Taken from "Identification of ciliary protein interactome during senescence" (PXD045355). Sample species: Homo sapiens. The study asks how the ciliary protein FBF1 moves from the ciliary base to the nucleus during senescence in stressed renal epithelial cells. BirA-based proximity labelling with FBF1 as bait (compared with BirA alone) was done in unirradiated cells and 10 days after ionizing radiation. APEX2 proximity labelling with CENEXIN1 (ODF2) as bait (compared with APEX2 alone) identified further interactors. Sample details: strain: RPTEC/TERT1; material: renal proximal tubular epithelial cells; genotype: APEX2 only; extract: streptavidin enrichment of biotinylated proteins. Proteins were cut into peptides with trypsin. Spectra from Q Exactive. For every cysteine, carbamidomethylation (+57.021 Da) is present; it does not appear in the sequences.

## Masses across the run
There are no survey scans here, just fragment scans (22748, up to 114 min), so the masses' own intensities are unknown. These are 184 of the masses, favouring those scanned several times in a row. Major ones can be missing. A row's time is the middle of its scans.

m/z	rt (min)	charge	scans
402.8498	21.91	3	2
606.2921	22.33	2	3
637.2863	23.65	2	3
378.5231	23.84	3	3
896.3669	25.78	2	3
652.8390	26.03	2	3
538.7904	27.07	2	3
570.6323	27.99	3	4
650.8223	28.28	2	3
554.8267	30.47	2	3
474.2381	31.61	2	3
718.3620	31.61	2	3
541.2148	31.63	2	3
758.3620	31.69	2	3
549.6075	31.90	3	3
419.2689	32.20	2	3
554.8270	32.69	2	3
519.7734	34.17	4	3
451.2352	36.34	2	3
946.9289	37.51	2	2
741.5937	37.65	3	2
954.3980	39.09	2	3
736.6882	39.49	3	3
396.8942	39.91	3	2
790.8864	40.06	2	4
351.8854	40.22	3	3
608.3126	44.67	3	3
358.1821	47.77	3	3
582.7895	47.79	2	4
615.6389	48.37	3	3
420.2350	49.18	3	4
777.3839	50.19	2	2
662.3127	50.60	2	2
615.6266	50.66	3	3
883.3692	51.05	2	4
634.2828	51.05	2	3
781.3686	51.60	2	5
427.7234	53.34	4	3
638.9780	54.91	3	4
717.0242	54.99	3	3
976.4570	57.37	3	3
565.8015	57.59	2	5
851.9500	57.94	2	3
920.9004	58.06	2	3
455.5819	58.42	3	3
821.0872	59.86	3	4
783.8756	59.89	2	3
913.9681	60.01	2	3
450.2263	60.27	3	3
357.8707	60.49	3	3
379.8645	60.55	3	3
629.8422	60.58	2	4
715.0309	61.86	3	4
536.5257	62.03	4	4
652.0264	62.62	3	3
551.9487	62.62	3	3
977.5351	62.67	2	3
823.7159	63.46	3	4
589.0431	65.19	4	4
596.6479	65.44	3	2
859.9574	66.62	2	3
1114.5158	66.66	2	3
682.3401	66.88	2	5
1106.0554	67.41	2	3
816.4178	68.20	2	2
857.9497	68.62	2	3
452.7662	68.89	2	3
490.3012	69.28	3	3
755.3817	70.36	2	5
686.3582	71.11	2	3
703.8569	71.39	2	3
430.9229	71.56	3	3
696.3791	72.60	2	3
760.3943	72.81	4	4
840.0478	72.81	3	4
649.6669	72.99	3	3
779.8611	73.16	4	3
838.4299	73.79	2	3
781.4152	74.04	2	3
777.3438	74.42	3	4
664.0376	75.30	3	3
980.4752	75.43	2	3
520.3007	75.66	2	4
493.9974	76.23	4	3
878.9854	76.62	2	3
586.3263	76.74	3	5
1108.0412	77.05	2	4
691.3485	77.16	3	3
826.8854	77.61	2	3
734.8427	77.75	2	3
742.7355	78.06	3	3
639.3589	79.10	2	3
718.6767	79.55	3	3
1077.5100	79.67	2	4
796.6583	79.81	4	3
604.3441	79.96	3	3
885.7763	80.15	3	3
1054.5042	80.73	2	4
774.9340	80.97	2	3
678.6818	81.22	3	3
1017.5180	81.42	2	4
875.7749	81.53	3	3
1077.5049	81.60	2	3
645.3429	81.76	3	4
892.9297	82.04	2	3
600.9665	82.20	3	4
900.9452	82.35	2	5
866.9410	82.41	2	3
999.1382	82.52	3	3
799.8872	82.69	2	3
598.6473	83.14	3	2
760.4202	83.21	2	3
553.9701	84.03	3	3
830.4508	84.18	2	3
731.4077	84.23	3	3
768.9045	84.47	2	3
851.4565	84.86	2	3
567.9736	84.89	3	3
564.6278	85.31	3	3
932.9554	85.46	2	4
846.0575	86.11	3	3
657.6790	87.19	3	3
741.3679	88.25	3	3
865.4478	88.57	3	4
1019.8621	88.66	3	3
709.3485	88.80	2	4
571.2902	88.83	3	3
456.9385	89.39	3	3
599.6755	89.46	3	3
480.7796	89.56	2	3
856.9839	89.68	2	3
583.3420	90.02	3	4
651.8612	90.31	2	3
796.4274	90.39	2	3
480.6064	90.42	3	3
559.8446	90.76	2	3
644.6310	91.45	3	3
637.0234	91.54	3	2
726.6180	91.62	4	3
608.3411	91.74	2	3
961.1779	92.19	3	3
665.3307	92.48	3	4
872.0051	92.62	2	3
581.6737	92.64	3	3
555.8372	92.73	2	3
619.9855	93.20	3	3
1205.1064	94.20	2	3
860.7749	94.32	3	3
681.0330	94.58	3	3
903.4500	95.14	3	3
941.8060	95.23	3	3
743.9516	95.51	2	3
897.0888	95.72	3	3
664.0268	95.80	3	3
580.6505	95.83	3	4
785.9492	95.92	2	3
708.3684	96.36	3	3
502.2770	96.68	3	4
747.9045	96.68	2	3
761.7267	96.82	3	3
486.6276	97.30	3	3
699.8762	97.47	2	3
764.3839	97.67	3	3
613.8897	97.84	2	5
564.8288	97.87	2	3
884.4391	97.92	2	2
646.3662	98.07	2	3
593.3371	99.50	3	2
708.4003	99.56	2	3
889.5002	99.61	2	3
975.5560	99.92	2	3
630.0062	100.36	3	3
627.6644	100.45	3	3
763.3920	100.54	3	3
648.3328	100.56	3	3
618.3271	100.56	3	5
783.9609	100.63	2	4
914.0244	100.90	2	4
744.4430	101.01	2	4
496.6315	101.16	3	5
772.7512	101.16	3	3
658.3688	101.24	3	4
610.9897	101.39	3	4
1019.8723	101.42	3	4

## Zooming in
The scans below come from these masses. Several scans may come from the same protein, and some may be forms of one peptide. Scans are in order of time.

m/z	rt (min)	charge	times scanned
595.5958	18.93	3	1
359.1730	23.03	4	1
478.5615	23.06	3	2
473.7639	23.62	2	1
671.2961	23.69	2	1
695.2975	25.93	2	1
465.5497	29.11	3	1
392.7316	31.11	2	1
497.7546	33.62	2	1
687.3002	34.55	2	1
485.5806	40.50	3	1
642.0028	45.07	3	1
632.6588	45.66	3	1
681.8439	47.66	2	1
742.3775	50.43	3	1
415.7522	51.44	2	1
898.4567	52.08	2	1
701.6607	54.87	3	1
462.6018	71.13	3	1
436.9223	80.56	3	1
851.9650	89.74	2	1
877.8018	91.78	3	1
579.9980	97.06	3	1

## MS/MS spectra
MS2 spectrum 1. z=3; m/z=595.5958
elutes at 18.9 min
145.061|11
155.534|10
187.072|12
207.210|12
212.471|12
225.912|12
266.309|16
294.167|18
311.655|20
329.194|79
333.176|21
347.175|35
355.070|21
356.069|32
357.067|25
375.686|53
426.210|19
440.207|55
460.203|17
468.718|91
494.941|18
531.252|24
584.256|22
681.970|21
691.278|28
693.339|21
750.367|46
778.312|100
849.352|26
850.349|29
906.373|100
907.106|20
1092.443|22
Peaks accounted for: 329.194 y3 | 531.252 y5 | 691.278 y6 | 778.312 y7 | 849.352 y8 | 906.373 y9 | 1092.443 y11 | 294.167 b2 | 311.655 b6++ | 693.339 b7 | 347.175 b7++ | 750.367 b8 | 375.686 b8++ | 440.207 b9++ | 468.718 b10++ | 426.210 y4-H2O | 460.203 b10-NH3++ | 145.061 internal SG | 187.072 internal GE
What it could be:
1) HRSPSGAGEGASCSDGPR - 0.99
Source protein: G protein-regulated inducer of neurite outgrowth 1 (GPRIN1, Q7Z2K8)

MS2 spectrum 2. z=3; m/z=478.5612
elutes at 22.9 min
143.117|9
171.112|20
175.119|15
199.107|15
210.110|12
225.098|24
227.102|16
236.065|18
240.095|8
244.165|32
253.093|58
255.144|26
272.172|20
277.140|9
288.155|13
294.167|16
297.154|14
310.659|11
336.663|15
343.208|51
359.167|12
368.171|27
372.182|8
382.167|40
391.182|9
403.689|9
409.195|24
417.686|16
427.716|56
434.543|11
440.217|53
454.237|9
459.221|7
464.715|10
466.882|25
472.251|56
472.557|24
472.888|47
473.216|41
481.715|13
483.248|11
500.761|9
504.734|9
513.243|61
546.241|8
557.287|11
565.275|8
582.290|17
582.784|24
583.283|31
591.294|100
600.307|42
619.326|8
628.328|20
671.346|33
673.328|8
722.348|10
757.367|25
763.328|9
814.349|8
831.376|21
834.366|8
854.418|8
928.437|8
Peaks accounted for: 175.119 y1 | 272.172 y2 | 343.208 y3 | 472.251 y4 | 600.307 y5 | 671.346 y6 | 831.376 y7 | 928.437 y8 | 464.715 y8++ | 513.243 y9++ | 591.294 y10++ | 440.217 y11+++ | 253.093 b2 | 409.195 b3 | 763.328 b6 | 382.167 b6++ | 834.366 b7 | 417.686 b7++ | 481.715 b8++ | 546.241 b9++ | 255.144 y2-NH3 | 454.237 y4-H2O | 583.283 y5-NH3 | 814.349 y7-NH3 | 504.734 y9-NH3++ | 582.784 y10-NH3++ | 391.182 b3-H2O | 225.098 a2 | 472.557 parent-H2O+++ | 472.888 parent-NH3+++ | 294.167 internal HR
What it could be:
1) DHRPPCAQEAPR - 0.99
Source protein: Sequestosome-1 (SQSTM1, Q13501)

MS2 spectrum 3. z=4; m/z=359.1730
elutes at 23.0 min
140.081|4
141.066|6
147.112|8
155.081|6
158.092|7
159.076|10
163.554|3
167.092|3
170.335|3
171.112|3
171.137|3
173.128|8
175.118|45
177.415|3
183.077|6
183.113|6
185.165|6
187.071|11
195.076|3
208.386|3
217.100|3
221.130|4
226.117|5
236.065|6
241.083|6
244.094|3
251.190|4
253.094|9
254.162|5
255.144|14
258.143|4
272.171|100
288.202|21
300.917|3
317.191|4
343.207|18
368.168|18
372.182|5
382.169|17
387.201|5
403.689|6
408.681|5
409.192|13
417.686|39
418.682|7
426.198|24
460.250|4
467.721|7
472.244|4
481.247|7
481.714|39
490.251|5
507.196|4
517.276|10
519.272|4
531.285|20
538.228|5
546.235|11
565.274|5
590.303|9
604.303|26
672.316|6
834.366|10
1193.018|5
Same neutral mass as scan 2, at another charge and at about the same time. The peaks in common include that scan's b7, b7++, b8++, b9++, y1, y2, y3 and y4.
Peaks accounted for: 175.118 y1 | 272.171 y2 | 343.207 y3 | 472.244 y4 | 253.094 b2 | 409.192 b3 | 382.169 b6++ | 834.366 b7 | 417.686 b7++ | 481.714 b8++ | 546.235 b9++ | 158.092 y1-NH3 | 254.162 y2-H2O | 255.144 y2-NH3 | 408.681 b7-H2O++ | 426.198 internal QEAP
What it could be:
1) DHRPPCAQEAPR - 0.99
Source protein: Sequestosome-1 (SQSTM1, Q13501)

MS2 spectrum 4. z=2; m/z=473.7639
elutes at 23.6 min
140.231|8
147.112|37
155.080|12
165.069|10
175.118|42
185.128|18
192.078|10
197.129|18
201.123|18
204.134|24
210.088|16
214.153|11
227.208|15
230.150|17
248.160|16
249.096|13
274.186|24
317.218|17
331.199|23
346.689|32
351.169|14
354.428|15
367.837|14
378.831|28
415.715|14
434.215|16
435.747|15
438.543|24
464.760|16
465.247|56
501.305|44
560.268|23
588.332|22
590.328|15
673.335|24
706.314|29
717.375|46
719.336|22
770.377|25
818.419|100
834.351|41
Peaks accounted for: 147.112 y1 | 204.134 y2 | 317.218 y3 | 501.305 y5 | 588.332 y6 | 717.375 y7 | 818.419 y8 | 230.150 b2 | 331.199 a3 | 464.760 parent-H2O++ | 465.247 parent-NH3++ | 201.123 internal SL
What it could be:
1) KTESPSLGK - 0.99
Source protein: G protein-regulated inducer of neurite outgrowth 1 (GPRIN1, Q7Z2K8)

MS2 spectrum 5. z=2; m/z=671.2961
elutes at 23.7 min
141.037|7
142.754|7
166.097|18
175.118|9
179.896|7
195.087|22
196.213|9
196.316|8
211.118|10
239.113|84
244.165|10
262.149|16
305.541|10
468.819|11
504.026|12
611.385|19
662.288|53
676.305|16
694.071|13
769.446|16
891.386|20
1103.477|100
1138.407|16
Peaks accounted for: 175.118 y1 | 262.149 y2 | 676.305 y6 | 891.386 y8 | 1103.477 y10 | 239.113 b2 | 211.118 a2 | 662.288 parent-H2O++
What it could be:
1) HTPDQSPGMESR - 0.90
Source protein: G protein-regulated inducer of neurite outgrowth 1 (GPRIN1, Q7Z2K8)

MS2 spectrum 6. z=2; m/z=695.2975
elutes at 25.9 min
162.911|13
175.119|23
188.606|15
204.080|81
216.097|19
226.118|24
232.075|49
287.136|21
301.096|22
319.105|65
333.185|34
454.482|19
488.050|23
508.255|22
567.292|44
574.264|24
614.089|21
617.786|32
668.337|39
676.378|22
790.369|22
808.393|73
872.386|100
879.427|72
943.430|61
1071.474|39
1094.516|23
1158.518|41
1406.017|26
Peaks accounted for: 175.119 y1 | 333.185 y3 | 567.292 y5 | 668.337 y6 | 872.386 y8 | 943.430 y9 | 1071.474 y10 | 1158.518 y11 | 232.075 b2 | 319.105 b3 | 808.393 y8-CH4SO | 879.427 y9-CH4SO | 1094.516 y11-CH4SO | 301.096 b3-H2O | 204.080 a2 | 216.097 internal SQ | 287.136 internal ASQ
What it could be:
1) CASQAGM(ox)TAYGTR - 0.90
2) CASQSGMTAYGTR - 0.05
Source protein: Calponin-3 (CNN3, Q15417)

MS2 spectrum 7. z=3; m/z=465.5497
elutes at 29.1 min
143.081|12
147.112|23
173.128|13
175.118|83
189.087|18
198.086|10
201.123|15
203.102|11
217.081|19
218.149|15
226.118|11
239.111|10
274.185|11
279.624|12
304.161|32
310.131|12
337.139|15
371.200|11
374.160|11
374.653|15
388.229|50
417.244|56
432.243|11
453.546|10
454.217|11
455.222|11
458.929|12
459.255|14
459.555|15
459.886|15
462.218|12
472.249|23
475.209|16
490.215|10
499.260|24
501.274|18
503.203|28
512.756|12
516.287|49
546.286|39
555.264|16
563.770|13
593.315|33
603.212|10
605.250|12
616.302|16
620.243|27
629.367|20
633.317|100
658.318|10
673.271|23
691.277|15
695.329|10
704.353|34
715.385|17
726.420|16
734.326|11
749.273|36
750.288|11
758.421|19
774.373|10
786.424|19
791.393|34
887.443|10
Peaks accounted for: 175.118 y1 | 304.161 y2 | 417.244 y3 | 546.286 y4 | 633.317 y5 | 704.353 y6 | 791.393 y7 | 374.160 b3 | 503.203 b4 | 691.277 b6 | 673.271 b6-H2O | 337.139 b6-H2O++ | 475.209 a4
What it could be:
1) GRCETSASELER - 0.99
Source protein: Reduced folate transporter (SLC19A1, P41440)

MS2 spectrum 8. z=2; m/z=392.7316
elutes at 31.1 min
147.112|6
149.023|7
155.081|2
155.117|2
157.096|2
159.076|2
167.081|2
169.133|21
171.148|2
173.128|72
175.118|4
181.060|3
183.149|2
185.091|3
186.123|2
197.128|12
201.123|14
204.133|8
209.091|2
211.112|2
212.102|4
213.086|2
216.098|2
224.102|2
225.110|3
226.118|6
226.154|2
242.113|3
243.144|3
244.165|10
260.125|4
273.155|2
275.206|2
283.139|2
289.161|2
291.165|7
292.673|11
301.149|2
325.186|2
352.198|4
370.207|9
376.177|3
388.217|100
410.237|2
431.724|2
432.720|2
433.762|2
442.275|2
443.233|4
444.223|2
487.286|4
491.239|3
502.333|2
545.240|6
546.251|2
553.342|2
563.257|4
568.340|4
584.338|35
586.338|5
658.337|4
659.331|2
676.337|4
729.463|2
Peaks accounted for: 147.112 y1 | 204.133 y2 | 291.165 y3 | 388.217 y4 | 487.286 y5 | 584.338 y6 | 292.673 y6++ | 201.123 b2 | 186.123 y2-H2O | 273.155 y3-H2O | 370.207 y4-H2O | 173.128 a2 | 157.096 internal PS-CO | 167.081 internal PS-H2O | 169.133 internal VP-CO | 185.091 internal PS | 197.128 internal VP | 224.102 internal PSG-H2O | 242.113 internal PSG
What it could be:
1) TVPVPSGK - 0.99
Source protein: G protein-regulated inducer of neurite outgrowth 1 (GPRIN1, Q7Z2K8)

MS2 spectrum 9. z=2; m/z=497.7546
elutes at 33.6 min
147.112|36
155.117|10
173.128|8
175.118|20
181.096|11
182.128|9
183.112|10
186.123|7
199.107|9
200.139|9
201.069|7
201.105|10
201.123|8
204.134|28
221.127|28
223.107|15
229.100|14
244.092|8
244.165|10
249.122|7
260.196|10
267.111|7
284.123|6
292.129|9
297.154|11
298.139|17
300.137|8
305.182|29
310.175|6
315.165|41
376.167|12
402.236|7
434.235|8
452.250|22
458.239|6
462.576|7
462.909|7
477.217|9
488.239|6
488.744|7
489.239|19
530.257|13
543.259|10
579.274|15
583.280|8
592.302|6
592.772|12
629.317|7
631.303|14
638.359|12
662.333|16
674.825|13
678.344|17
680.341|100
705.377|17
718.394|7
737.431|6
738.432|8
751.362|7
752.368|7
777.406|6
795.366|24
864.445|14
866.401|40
Peaks accounted for: 147.112 y1 | 204.134 y2 | 305.182 y3 | 452.250 y4 | 680.341 y6 | 795.366 y7 | 866.401 y8 | 200.139 b2 | 315.165 b3 | 543.259 b5 | 186.123 y2-H2O | 434.235 y4-H2O | 662.333 y6-H2O | 182.128 b2-H2O | 183.112 b2-NH3 | 297.154 b3-H2O | 298.139 b3-NH3 | 488.744 parent-H2O++ | 489.239 parent-NH3++ | 201.105 internal PM-CO | 221.127 internal FT-CO | 229.100 internal PM | 249.122 internal FT | 284.123 internal ADP | 376.167 internal PMF | 477.217 internal PMFT
What it could be:
1) KADPMFTGK - 0.99
Source protein: G protein-regulated inducer of neurite outgrowth 1 (GPRIN1, Q7Z2K8)

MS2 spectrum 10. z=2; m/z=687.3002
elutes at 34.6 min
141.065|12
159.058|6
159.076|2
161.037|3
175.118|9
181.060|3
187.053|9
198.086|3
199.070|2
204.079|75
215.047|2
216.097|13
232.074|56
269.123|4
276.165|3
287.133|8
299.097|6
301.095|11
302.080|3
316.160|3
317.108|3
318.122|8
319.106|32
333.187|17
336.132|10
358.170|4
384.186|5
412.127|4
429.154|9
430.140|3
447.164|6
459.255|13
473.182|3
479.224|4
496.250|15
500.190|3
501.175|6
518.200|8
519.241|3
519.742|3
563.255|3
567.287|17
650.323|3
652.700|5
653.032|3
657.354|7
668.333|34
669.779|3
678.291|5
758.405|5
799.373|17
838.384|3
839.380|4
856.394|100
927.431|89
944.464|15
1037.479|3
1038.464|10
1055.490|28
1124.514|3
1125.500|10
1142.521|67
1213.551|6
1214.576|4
Relative to scan 6, the neutral mass is about 15.99 Da lighter. Shared peaks include that scan's b2, b3, y1, y3, y5 and y6. Moved by the same mass: scan 6's y8 to 856.394, y9 to 927.431, y10 to 1055.490, y11 to 1142.521.
Peaks accounted for: 175.118 y1 | 276.165 y2 | 333.187 y3 | 496.250 y4 | 567.287 y5 | 668.333 y6 | 799.373 y7 | 856.394 y8 | 927.431 y9 | 1055.490 y10 | 1142.521 y11 | 1213.551 y12 | 232.074 b2 | 319.106 b3 | 447.164 b4 | 518.200 b5 | 316.160 y3-NH3 | 479.224 y4-NH3 | 650.323 y6-H2O | 838.384 y8-H2O | 1037.479 y10-H2O | 1038.464 y10-NH3 | 519.241 y10-H2O++ | 1124.514 y11-H2O | 1125.500 y11-NH3 | 563.255 y11-NH3++ | 301.095 b3-H2O | 429.154 b4-H2O | 430.140 b4-NH3 | 500.190 b5-H2O | 501.175 b5-NH3 | 204.079 a2 | 678.291 parent-H2O++ | 141.065 internal AS-H2O | 159.076 internal AS | 198.086 internal SQ-H2O | 216.097 internal SQ | 269.123 internal ASQ-H2O | 287.133 internal ASQ | 358.170 internal ASQA | 519.742 y10-H2O++ isotope
What it could be:
1) CASQAGMTAYGTR - 0.99
Source protein: Calponin-3 (CNN3, Q15417)

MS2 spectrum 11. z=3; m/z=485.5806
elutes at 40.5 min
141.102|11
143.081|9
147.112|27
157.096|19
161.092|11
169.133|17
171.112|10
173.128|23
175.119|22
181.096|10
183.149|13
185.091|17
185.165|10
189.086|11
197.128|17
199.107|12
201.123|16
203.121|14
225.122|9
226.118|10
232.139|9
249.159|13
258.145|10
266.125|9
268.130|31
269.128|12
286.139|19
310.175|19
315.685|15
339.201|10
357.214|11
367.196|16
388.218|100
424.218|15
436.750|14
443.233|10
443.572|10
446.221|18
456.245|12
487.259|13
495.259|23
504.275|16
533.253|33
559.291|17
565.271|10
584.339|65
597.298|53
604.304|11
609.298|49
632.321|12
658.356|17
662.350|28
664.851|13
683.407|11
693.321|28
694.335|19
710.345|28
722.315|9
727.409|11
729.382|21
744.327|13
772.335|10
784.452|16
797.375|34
Peaks accounted for: 147.112 y1 | 310.175 y2 | 424.218 y3 | 495.259 y4 | 609.298 y5 | 710.345 y6 | 797.375 y7 | 662.350 y12++ | 559.291 b5 | 658.356 b6 | 693.321 y6-NH3 | 357.214 internal LGVS
What it could be:
1) MKELGVSTNANYK - 0.99
Source protein: Ubiquitin-like domain-containing CTD phosphatase 1 (UBLCP1, Q8WVY7)

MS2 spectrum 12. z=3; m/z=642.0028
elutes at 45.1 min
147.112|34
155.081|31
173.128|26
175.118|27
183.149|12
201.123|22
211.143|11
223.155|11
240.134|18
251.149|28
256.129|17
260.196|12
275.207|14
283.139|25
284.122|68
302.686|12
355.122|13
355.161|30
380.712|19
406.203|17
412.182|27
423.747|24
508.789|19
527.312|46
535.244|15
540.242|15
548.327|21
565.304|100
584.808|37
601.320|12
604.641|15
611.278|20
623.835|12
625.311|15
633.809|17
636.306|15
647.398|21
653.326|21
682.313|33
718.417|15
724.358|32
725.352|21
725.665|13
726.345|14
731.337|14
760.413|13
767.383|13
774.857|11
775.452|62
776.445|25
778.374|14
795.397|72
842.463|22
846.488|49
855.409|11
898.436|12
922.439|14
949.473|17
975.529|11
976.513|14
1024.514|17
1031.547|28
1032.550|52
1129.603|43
Peaks accounted for: 147.112 y1 | 275.207 y2 | 548.327 y4 | 647.398 y5 | 718.417 y6 | 775.452 y7 | 846.488 y8 | 423.747 y8++ | 975.529 y9 | 1032.550 y10 | 1129.603 y11 | 565.304 y11++ | 211.143 b2 | 653.326 b7 | 724.358 b8 | 795.397 b9 | 949.473 b11 | 636.306 b7-NH3 | 778.374 b9-NH3 | 183.149 a2 | 155.081 internal PG | 240.134 internal AAP | 283.139 internal PGQ | 284.122 internal PGE | 355.161 internal APGE | 412.182 internal PGQE | 540.242 internal PGQEGA
What it could be:
1) LPGQEGAAAPGEAGAVCLKK - 0.99
Source protein: G protein-regulated inducer of neurite outgrowth 1 (GPRIN1, Q7Z2K8)

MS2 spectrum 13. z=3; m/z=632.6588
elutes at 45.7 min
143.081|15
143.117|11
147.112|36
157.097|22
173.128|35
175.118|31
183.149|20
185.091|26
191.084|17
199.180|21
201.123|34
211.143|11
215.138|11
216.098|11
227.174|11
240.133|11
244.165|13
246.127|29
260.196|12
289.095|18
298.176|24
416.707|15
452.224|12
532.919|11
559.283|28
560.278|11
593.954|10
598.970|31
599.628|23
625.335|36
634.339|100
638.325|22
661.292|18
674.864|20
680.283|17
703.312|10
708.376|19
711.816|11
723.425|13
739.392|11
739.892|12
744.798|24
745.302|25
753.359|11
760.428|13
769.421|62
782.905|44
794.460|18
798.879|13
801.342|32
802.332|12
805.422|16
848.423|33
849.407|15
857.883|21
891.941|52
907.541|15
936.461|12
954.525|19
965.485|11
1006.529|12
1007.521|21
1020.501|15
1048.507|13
Peaks accounted for: 175.118 y1 | 559.283 y5 | 769.421 y7 | 954.525 y9 | 625.335 y12++ | 674.864 y13++ | 739.392 y14++ | 782.905 y15++ | 848.423 y16++ | 891.941 y17++ | 201.123 b2 | 173.128 a2 | 298.176 internal LPS | 739.892 y14++ isotope
What it could be:
1) ISMSEVASHGKPLPSAER - 0.99
Source protein: Roquin-1 (RC3H1, Q5TC82)

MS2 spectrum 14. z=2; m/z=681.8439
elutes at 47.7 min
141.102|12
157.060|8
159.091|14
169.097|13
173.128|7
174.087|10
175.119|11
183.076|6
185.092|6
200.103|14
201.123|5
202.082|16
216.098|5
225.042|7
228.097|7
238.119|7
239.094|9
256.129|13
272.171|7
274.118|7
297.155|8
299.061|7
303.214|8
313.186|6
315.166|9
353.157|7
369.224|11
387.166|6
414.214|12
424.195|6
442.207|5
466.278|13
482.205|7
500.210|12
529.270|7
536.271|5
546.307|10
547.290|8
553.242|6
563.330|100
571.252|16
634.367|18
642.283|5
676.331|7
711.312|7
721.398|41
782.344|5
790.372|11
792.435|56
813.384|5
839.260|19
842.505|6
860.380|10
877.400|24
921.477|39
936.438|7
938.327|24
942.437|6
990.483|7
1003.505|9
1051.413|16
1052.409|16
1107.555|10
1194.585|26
Peaks accounted for: 175.119 y1 | 272.171 y2 | 369.224 y3 | 466.278 y4 | 563.330 y5 | 634.367 y6 | 721.398 y7 | 792.435 y8 | 921.477 y9 | 1107.555 y10 | 1194.585 y11 | 169.097 b2 | 256.129 b3 | 442.207 b4 | 571.252 b5 | 642.283 b6 | 546.307 y5-NH3 | 238.119 b3-H2O | 424.195 b4-H2O | 553.242 b5-H2O | 711.312 b7-H2O | 782.344 b8-H2O | 141.102 a2 | 414.214 a4 | 185.092 internal PS | 274.118 internal SW | 387.166 internal WEA | 500.210 internal PSWE | 159.091 Imm-W
What it could be:
1) APSWEASAPPPPR - 0.99
Source protein: G protein-regulated inducer of neurite outgrowth 1 (GPRIN1, Q7Z2K8)

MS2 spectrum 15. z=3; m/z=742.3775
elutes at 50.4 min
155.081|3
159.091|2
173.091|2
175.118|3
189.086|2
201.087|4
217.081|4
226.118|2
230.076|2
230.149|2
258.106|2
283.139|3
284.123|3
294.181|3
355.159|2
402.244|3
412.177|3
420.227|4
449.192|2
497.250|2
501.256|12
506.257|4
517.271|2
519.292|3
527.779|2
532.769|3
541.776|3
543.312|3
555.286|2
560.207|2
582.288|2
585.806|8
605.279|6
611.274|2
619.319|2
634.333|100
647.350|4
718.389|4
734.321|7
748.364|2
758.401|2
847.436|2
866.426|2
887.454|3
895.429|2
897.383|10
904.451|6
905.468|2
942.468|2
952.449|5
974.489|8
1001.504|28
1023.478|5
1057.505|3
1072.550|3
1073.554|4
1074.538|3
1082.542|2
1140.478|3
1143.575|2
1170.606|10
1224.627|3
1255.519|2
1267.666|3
Peaks accounted for: 420.227 y3 | 519.292 y4 | 647.350 y6 | 718.389 y7 | 847.436 y8 | 904.451 y9 | 1001.504 y10 | 501.256 y10++ | 1072.550 y11 | 1143.575 y12 | 201.087 b2 | 543.312 b5 | 506.257 b10++ | 1082.542 b11 | 541.776 b11++ | 1224.627 b13 | 284.123 b3-H2O | 497.250 b10-H2O++ | 532.769 b11-H2O++ | 173.091 a2 | 226.118 internal APG | 258.106 internal EGA | 283.139 internal PGQ | 355.159 internal APGE
What it could be:
1) AETKLPGQEGAAAPGEAGAVCLK - 0.99
Source protein: G protein-regulated inducer of neurite outgrowth 1 (GPRIN1, Q7Z2K8)

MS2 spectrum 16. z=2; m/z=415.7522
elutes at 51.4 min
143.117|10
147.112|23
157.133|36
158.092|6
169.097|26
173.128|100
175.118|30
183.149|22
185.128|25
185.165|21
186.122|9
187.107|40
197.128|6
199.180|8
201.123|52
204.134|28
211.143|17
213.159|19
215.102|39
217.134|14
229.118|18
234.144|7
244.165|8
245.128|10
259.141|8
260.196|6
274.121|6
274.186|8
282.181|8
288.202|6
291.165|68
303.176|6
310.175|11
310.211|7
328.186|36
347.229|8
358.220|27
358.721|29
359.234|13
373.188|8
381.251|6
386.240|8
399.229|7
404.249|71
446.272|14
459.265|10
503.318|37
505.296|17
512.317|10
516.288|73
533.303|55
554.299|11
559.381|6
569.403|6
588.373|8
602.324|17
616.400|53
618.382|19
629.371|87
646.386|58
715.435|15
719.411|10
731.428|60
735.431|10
Peaks accounted for: 147.112 y1 | 204.134 y2 | 291.165 y3 | 404.249 y4 | 503.318 y5 | 616.400 y6 | 731.428 y7 | 215.102 b2 | 328.186 b3 | 186.122 y2-H2O | 386.240 y4-H2O | 310.175 b3-H2O | 187.107 a2
What it could be:
1) VDLVLSGK - 0.99
Source protein: G protein-regulated inducer of neurite outgrowth 1 (GPRIN1, Q7Z2K8)

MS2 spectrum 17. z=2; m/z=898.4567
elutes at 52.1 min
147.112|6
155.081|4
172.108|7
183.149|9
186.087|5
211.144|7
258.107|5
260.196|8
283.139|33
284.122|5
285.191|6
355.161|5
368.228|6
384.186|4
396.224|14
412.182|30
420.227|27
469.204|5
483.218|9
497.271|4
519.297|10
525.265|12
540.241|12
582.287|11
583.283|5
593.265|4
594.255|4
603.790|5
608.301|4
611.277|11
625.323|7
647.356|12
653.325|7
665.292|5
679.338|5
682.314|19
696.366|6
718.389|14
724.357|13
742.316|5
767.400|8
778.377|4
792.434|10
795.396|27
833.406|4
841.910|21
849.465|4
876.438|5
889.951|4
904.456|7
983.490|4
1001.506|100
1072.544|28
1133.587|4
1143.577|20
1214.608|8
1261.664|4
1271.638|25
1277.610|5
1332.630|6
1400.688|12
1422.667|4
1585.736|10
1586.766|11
Relative to scan 12, this peptide measures about 128.09 Da lighter. Shared peaks include scan 12's b2, b7, b8, b9 and y1. Moved by the same mass: scan 12's y5 to 519.297 (y4 here), y7 to 647.356 (y6 here), y8 to 718.389 (y7 here), y10 to 904.456 (y9 here), y11 to 1001.506 (y10 here).
Peaks accounted for: 147.112 y1 | 260.196 y2 | 420.227 y3 | 519.297 y4 | 647.356 y6 | 718.389 y7 | 904.456 y9 | 1001.506 y10 | 1072.544 y11 | 1143.577 y12 | 1214.608 y13 | 1271.638 y14 | 1400.688 y15 | 841.910 y18++ | 211.144 b2 | 396.224 b4 | 525.265 b5 | 582.287 b6 | 653.325 b7 | 724.357 b8 | 795.396 b9 | 1277.610 b15 | 983.490 y10-H2O | 778.377 b9-NH3 | 183.149 a2 | 368.228 a4 | 497.271 a5 | 696.366 a8 | 767.400 a9 | 155.081 internal PG | 186.087 internal GQ | 258.107 internal QE | 283.139 internal PGQ | 284.122 internal PGE | 355.161 internal APGE | 412.182 internal PGQE | 469.204 internal PGQEG | 483.218 internal PGEAGA | 540.241 internal PGQEGA
What it could be:
1) LPGQEGAAAPGEAGAVCLK - 0.99
Source protein: G protein-regulated inducer of neurite outgrowth 1 (GPRIN1, Q7Z2K8)

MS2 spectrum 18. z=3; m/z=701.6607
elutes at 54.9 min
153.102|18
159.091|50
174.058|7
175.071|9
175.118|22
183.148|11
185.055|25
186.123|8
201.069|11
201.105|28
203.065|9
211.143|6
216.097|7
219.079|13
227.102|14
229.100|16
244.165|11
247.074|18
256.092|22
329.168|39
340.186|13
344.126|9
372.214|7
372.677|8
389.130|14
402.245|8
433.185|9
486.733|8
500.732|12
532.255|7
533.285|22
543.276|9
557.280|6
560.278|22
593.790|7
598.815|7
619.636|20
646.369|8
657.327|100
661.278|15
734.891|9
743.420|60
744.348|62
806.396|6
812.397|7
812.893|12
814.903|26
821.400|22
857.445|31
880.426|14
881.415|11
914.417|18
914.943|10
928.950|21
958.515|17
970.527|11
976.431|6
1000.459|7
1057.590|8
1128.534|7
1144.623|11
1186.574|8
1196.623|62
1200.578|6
Peaks accounted for: 175.118 y1 | 560.278 y5 | 657.327 y6 | 329.168 y6++ | 857.445 y8 | 970.527 y9 | 1196.623 y11 | 598.815 y11++ | 734.891 y14++ | 814.903 y15++ | 880.426 y16++ | 928.950 y17++ | 619.636 y17+++ | 247.074 b2 | 344.126 b3 | 806.396 y15-NH3++ | 219.079 a2 | 340.186 internal PEL | 389.130 internal PMC | 433.185 internal CSGK | 661.278 internal PMCSGK
What it could be:
1) MDPMCSGKPELLSPGQAER - 0.99
Source protein: G protein-regulated inducer of neurite outgrowth 1 (GPRIN1, Q7Z2K8)

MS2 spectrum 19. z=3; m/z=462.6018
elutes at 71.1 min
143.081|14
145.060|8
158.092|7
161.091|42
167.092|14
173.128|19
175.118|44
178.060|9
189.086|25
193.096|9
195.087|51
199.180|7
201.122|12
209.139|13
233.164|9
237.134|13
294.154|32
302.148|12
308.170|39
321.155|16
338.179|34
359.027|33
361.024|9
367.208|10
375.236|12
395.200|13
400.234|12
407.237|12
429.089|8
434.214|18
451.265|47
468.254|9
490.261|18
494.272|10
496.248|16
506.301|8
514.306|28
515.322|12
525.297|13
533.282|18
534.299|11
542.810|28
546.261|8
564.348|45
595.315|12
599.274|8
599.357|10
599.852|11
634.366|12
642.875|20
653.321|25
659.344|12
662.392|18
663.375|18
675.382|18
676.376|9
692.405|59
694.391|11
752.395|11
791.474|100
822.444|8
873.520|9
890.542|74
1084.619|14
Peaks accounted for: 175.118 y1 | 338.179 y2 | 451.265 y3 | 564.348 y4 | 692.405 y5 | 791.474 y6 | 890.542 y7 | 514.306 y8++ | 1084.619 y9 | 542.810 y9++ | 599.357 y10++ | 642.875 y11++ | 189.086 b2 | 496.248 b5 | 595.315 b6 | 694.391 b7 | 822.444 b8 | 158.092 y1-NH3 | 321.155 y2-NH3 | 675.382 y5-NH3 | 873.520 y7-NH3 | 534.299 y9-NH3++ | 676.376 b7-H2O | 161.091 a2 | 468.254 a5 | 167.092 internal GH-CO | 173.128 internal SI-CO | 195.087 internal GH | 201.122 internal SI | 209.139 internal HV-CO | 237.134 internal HV | 294.154 internal GHV | 308.170 internal IGH | 395.200 internal SIGH | 407.237 internal IGHV
What it could be:
1) TSIGHVVQLLYR - 0.99
Source protein: Roquin-1 (RC3H1, Q5TC82) (or a close relative)

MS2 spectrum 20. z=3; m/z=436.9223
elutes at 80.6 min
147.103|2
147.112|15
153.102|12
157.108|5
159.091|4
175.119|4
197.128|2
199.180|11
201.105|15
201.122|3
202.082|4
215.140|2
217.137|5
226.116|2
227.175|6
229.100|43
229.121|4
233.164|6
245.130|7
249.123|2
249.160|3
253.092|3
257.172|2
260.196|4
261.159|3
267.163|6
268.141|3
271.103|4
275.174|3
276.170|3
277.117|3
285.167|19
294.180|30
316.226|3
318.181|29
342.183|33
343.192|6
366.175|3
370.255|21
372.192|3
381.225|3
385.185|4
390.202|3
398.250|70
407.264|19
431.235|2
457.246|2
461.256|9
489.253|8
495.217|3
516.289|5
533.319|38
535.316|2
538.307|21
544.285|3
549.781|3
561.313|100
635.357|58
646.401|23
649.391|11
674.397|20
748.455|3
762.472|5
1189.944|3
Peaks accounted for: 147.112 y1 | 294.180 y2 | 407.264 y3 | 538.307 y4 | 635.357 y5 | 318.181 y5++ | 285.167 b2 | 398.250 b3 | 561.313 b4 | 674.397 b5 | 276.170 y2-H2O | 268.141 b2-NH3 | 381.225 b3-NH3 | 544.285 b4-NH3 | 257.172 a2 | 370.255 a3 | 533.319 a4 | 646.401 a5 | 201.105 internal PM-CO | 217.137 internal ML-CO | 229.100 internal PM | 233.164 internal LF-CO | 245.130 internal ML | 261.159 internal LF | 342.183 internal LPM | 489.253 internal PMLF
What it could be:
1) RQLYLPMLFK - 0.99
Source protein: Exportin-1 (XPO1, O14980)

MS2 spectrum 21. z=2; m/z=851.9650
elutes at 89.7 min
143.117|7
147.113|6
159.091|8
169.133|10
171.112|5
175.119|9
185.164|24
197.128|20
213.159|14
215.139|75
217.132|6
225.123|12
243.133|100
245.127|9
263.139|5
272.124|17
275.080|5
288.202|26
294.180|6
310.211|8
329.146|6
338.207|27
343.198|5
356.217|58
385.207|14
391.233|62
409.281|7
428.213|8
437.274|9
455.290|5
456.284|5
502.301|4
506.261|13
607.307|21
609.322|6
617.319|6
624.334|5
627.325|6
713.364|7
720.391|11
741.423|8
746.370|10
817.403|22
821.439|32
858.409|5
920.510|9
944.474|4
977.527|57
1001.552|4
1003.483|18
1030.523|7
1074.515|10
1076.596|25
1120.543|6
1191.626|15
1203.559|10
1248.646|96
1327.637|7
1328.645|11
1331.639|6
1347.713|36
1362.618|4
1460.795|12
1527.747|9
Peaks accounted for: 147.113 y1 | 294.180 y2 | 391.233 y3 | 506.261 y4 | 607.307 y5 | 720.391 y6 | 821.439 y7 | 920.510 y8 | 977.527 y9 | 1076.596 y10 | 1191.626 y11 | 1248.646 y12 | 1347.713 y13 | 1460.795 y14 | 243.133 b2 | 356.217 b3 | 455.290 b4 | 225.123 b2-H2O | 338.207 b3-H2O | 437.274 b4-H2O | 609.322 b6-H2O | 215.139 a2 | 185.164 internal LV-CO | 213.159 internal LV | 217.132 internal PF-CO | 245.127 internal PF | 272.124 internal VGD | 329.146 internal GDVG | 385.207 internal LVGD
What it could be:
1) EILVGDVGVTITDPFK - 0.99
Source protein: Destrin (DSTN, P60981)

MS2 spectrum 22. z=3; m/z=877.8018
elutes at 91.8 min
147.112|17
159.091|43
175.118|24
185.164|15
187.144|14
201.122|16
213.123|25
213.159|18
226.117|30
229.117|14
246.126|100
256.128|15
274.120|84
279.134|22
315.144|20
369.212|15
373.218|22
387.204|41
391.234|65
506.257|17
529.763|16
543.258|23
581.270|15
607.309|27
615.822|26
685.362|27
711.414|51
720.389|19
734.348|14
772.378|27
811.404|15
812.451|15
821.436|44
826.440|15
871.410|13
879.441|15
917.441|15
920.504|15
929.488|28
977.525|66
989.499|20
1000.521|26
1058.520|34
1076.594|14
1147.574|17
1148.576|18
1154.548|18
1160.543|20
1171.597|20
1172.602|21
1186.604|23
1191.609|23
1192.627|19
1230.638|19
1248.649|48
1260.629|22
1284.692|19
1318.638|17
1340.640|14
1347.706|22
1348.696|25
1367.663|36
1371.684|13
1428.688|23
Against scan 21, the neutral mass is about 928.47 Da heavier. The peaks in common include that scan's y6, y7, y8, y9, y10, y11, y12 and y13. Moved by the same mass: that scan's b2 to 1171.597 (b10 here), b3 to 1284.692 (b11 here).
Peaks accounted for: 147.112 y1 | 391.234 y3 | 506.257 y4 | 607.309 y5 | 720.389 y6 | 821.436 y7 | 920.504 y8 | 977.525 y9 | 1076.594 y10 | 1191.609 y11 | 1248.649 y12 | 1347.706 y13 | 274.120 b2 | 387.204 b3 | 1058.520 b9 | 529.763 b9++ | 1171.597 b10 | 1284.692 b11 | 373.218 y3-H2O | 1230.638 y12-H2O | 615.822 y12-H2O++ | 1000.521 y19-NH3++ | 246.126 a2 | 185.164 internal IV-CO | 201.122 internal VT | 213.159 internal IV | 229.117 internal VE | 1172.602 b10 isotope
What it could be:
1) CIIVEEGKEILVGDVGVTITDPFK - 0.99
Source protein: Destrin (DSTN, P60981)

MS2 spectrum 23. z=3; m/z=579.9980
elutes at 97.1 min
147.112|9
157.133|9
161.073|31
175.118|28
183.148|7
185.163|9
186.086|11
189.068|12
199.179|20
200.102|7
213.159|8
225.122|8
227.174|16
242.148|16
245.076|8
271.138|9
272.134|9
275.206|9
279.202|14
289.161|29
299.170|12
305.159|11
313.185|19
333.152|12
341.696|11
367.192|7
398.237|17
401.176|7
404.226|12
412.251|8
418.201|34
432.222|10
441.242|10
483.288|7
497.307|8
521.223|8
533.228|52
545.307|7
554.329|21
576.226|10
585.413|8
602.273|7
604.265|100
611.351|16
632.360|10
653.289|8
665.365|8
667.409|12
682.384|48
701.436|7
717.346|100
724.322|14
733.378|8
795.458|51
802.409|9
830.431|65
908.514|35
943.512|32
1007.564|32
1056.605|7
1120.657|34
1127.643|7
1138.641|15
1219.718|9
Peaks accounted for: 175.118 y1 | 289.161 y2 | 418.201 y3 | 533.228 y4 | 604.265 y5 | 717.346 y6 | 830.431 y7 | 943.512 y8 | 1056.605 y9 | 1127.643 y10 | 242.148 b2 | 313.185 b3 | 412.251 b4 | 611.351 b6 | 682.384 b7 | 795.458 b8 | 272.134 y2-NH3 | 401.176 y3-NH3 | 225.122 b2-NH3 | 665.365 b7-NH3 | 199.179 internal IL-CO | 200.102 internal QA | 227.174 internal IL | 245.076 internal DE | 271.138 internal QAA | 299.170 internal QAV
What it could be:
1) LQAVQAAILLLADENR - 0.99
Source protein: StAR-related lipid transfer protein 13 (STARD13, Q9Y3M8)
Looks chimeric with: GMGGAFVLVLYDEIKK, charge 3, m/z 580.65; its peaks: 147.112 y1 | 189.068 b2 | 275.206 y2 | 632.360 y5 | 1007.564 y8 | 1120.657 y9 | 1219.718 y10

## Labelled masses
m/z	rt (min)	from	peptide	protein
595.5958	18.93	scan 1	HRSPSGAGEGASCSDGPR	GPRIN1
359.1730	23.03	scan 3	DHRPPCAQEAPR	SQSTM1
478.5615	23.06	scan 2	DHRPPCAQEAPR	SQSTM1
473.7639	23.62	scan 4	KTESPSLGK	GPRIN1
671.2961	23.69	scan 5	HTPDQSPGMESR	GPRIN1
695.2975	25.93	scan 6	CASQAGM(ox)TAYGTR	CNN3
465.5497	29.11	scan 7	GRCETSASELER	SLC19A1
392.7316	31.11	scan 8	TVPVPSGK	GPRIN1
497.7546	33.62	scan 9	KADPMFTGK	GPRIN1
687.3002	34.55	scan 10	CASQAGMTAYGTR	CNN3
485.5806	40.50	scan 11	MKELGVSTNANYK	UBLCP1
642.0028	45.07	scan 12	LPGQEGAAAPGEAGAVCLKK	GPRIN1
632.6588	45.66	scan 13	ISMSEVASHGKPLPSAER	RC3H1
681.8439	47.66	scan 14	APSWEASAPPPPR	GPRIN1
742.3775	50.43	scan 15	AETKLPGQEGAAAPGEAGAVCLK	GPRIN1
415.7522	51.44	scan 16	VDLVLSGK	GPRIN1
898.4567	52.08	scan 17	LPGQEGAAAPGEAGAVCLK	GPRIN1
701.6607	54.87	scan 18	MDPMCSGKPELLSPGQAER	GPRIN1
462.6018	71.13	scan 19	TSIGHVVQLLYR	RC3H1 (or a close relative)
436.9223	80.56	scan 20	RQLYLPMLFK	XPO1
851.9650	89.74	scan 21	EILVGDVGVTITDPFK	DSTN
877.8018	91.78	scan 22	CIIVEEGKEILVGDVGVTITDPFK	DSTN
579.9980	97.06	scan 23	LQAVQAAILLLADENR	STARD13

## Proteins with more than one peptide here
- Scans 1, 4, 5, 8, 9, 12, 14, 15, 16, 17 and 18: 11 peptides of G protein-regulated inducer of neurite outgrowth 1 (GPRIN1, Q7Z2K8). These scans cover residues 59-88, 176-184, 281-288, 424-442, 582-589, 638-661, 701-709 and 797-809 of its 1008 residues.
- Scans 13 and 19: 2 peptides of Roquin-1 (RC3H1, Q5TC82). These scans cover residues 240-251 and 946-963 of its 1133 residues. 1 of the peptides could also come from a close relative.
- Scans 21 and 22: 2 peptides of Destrin (DSTN, P60981). These scans cover residues 46-69 of its 165 residues.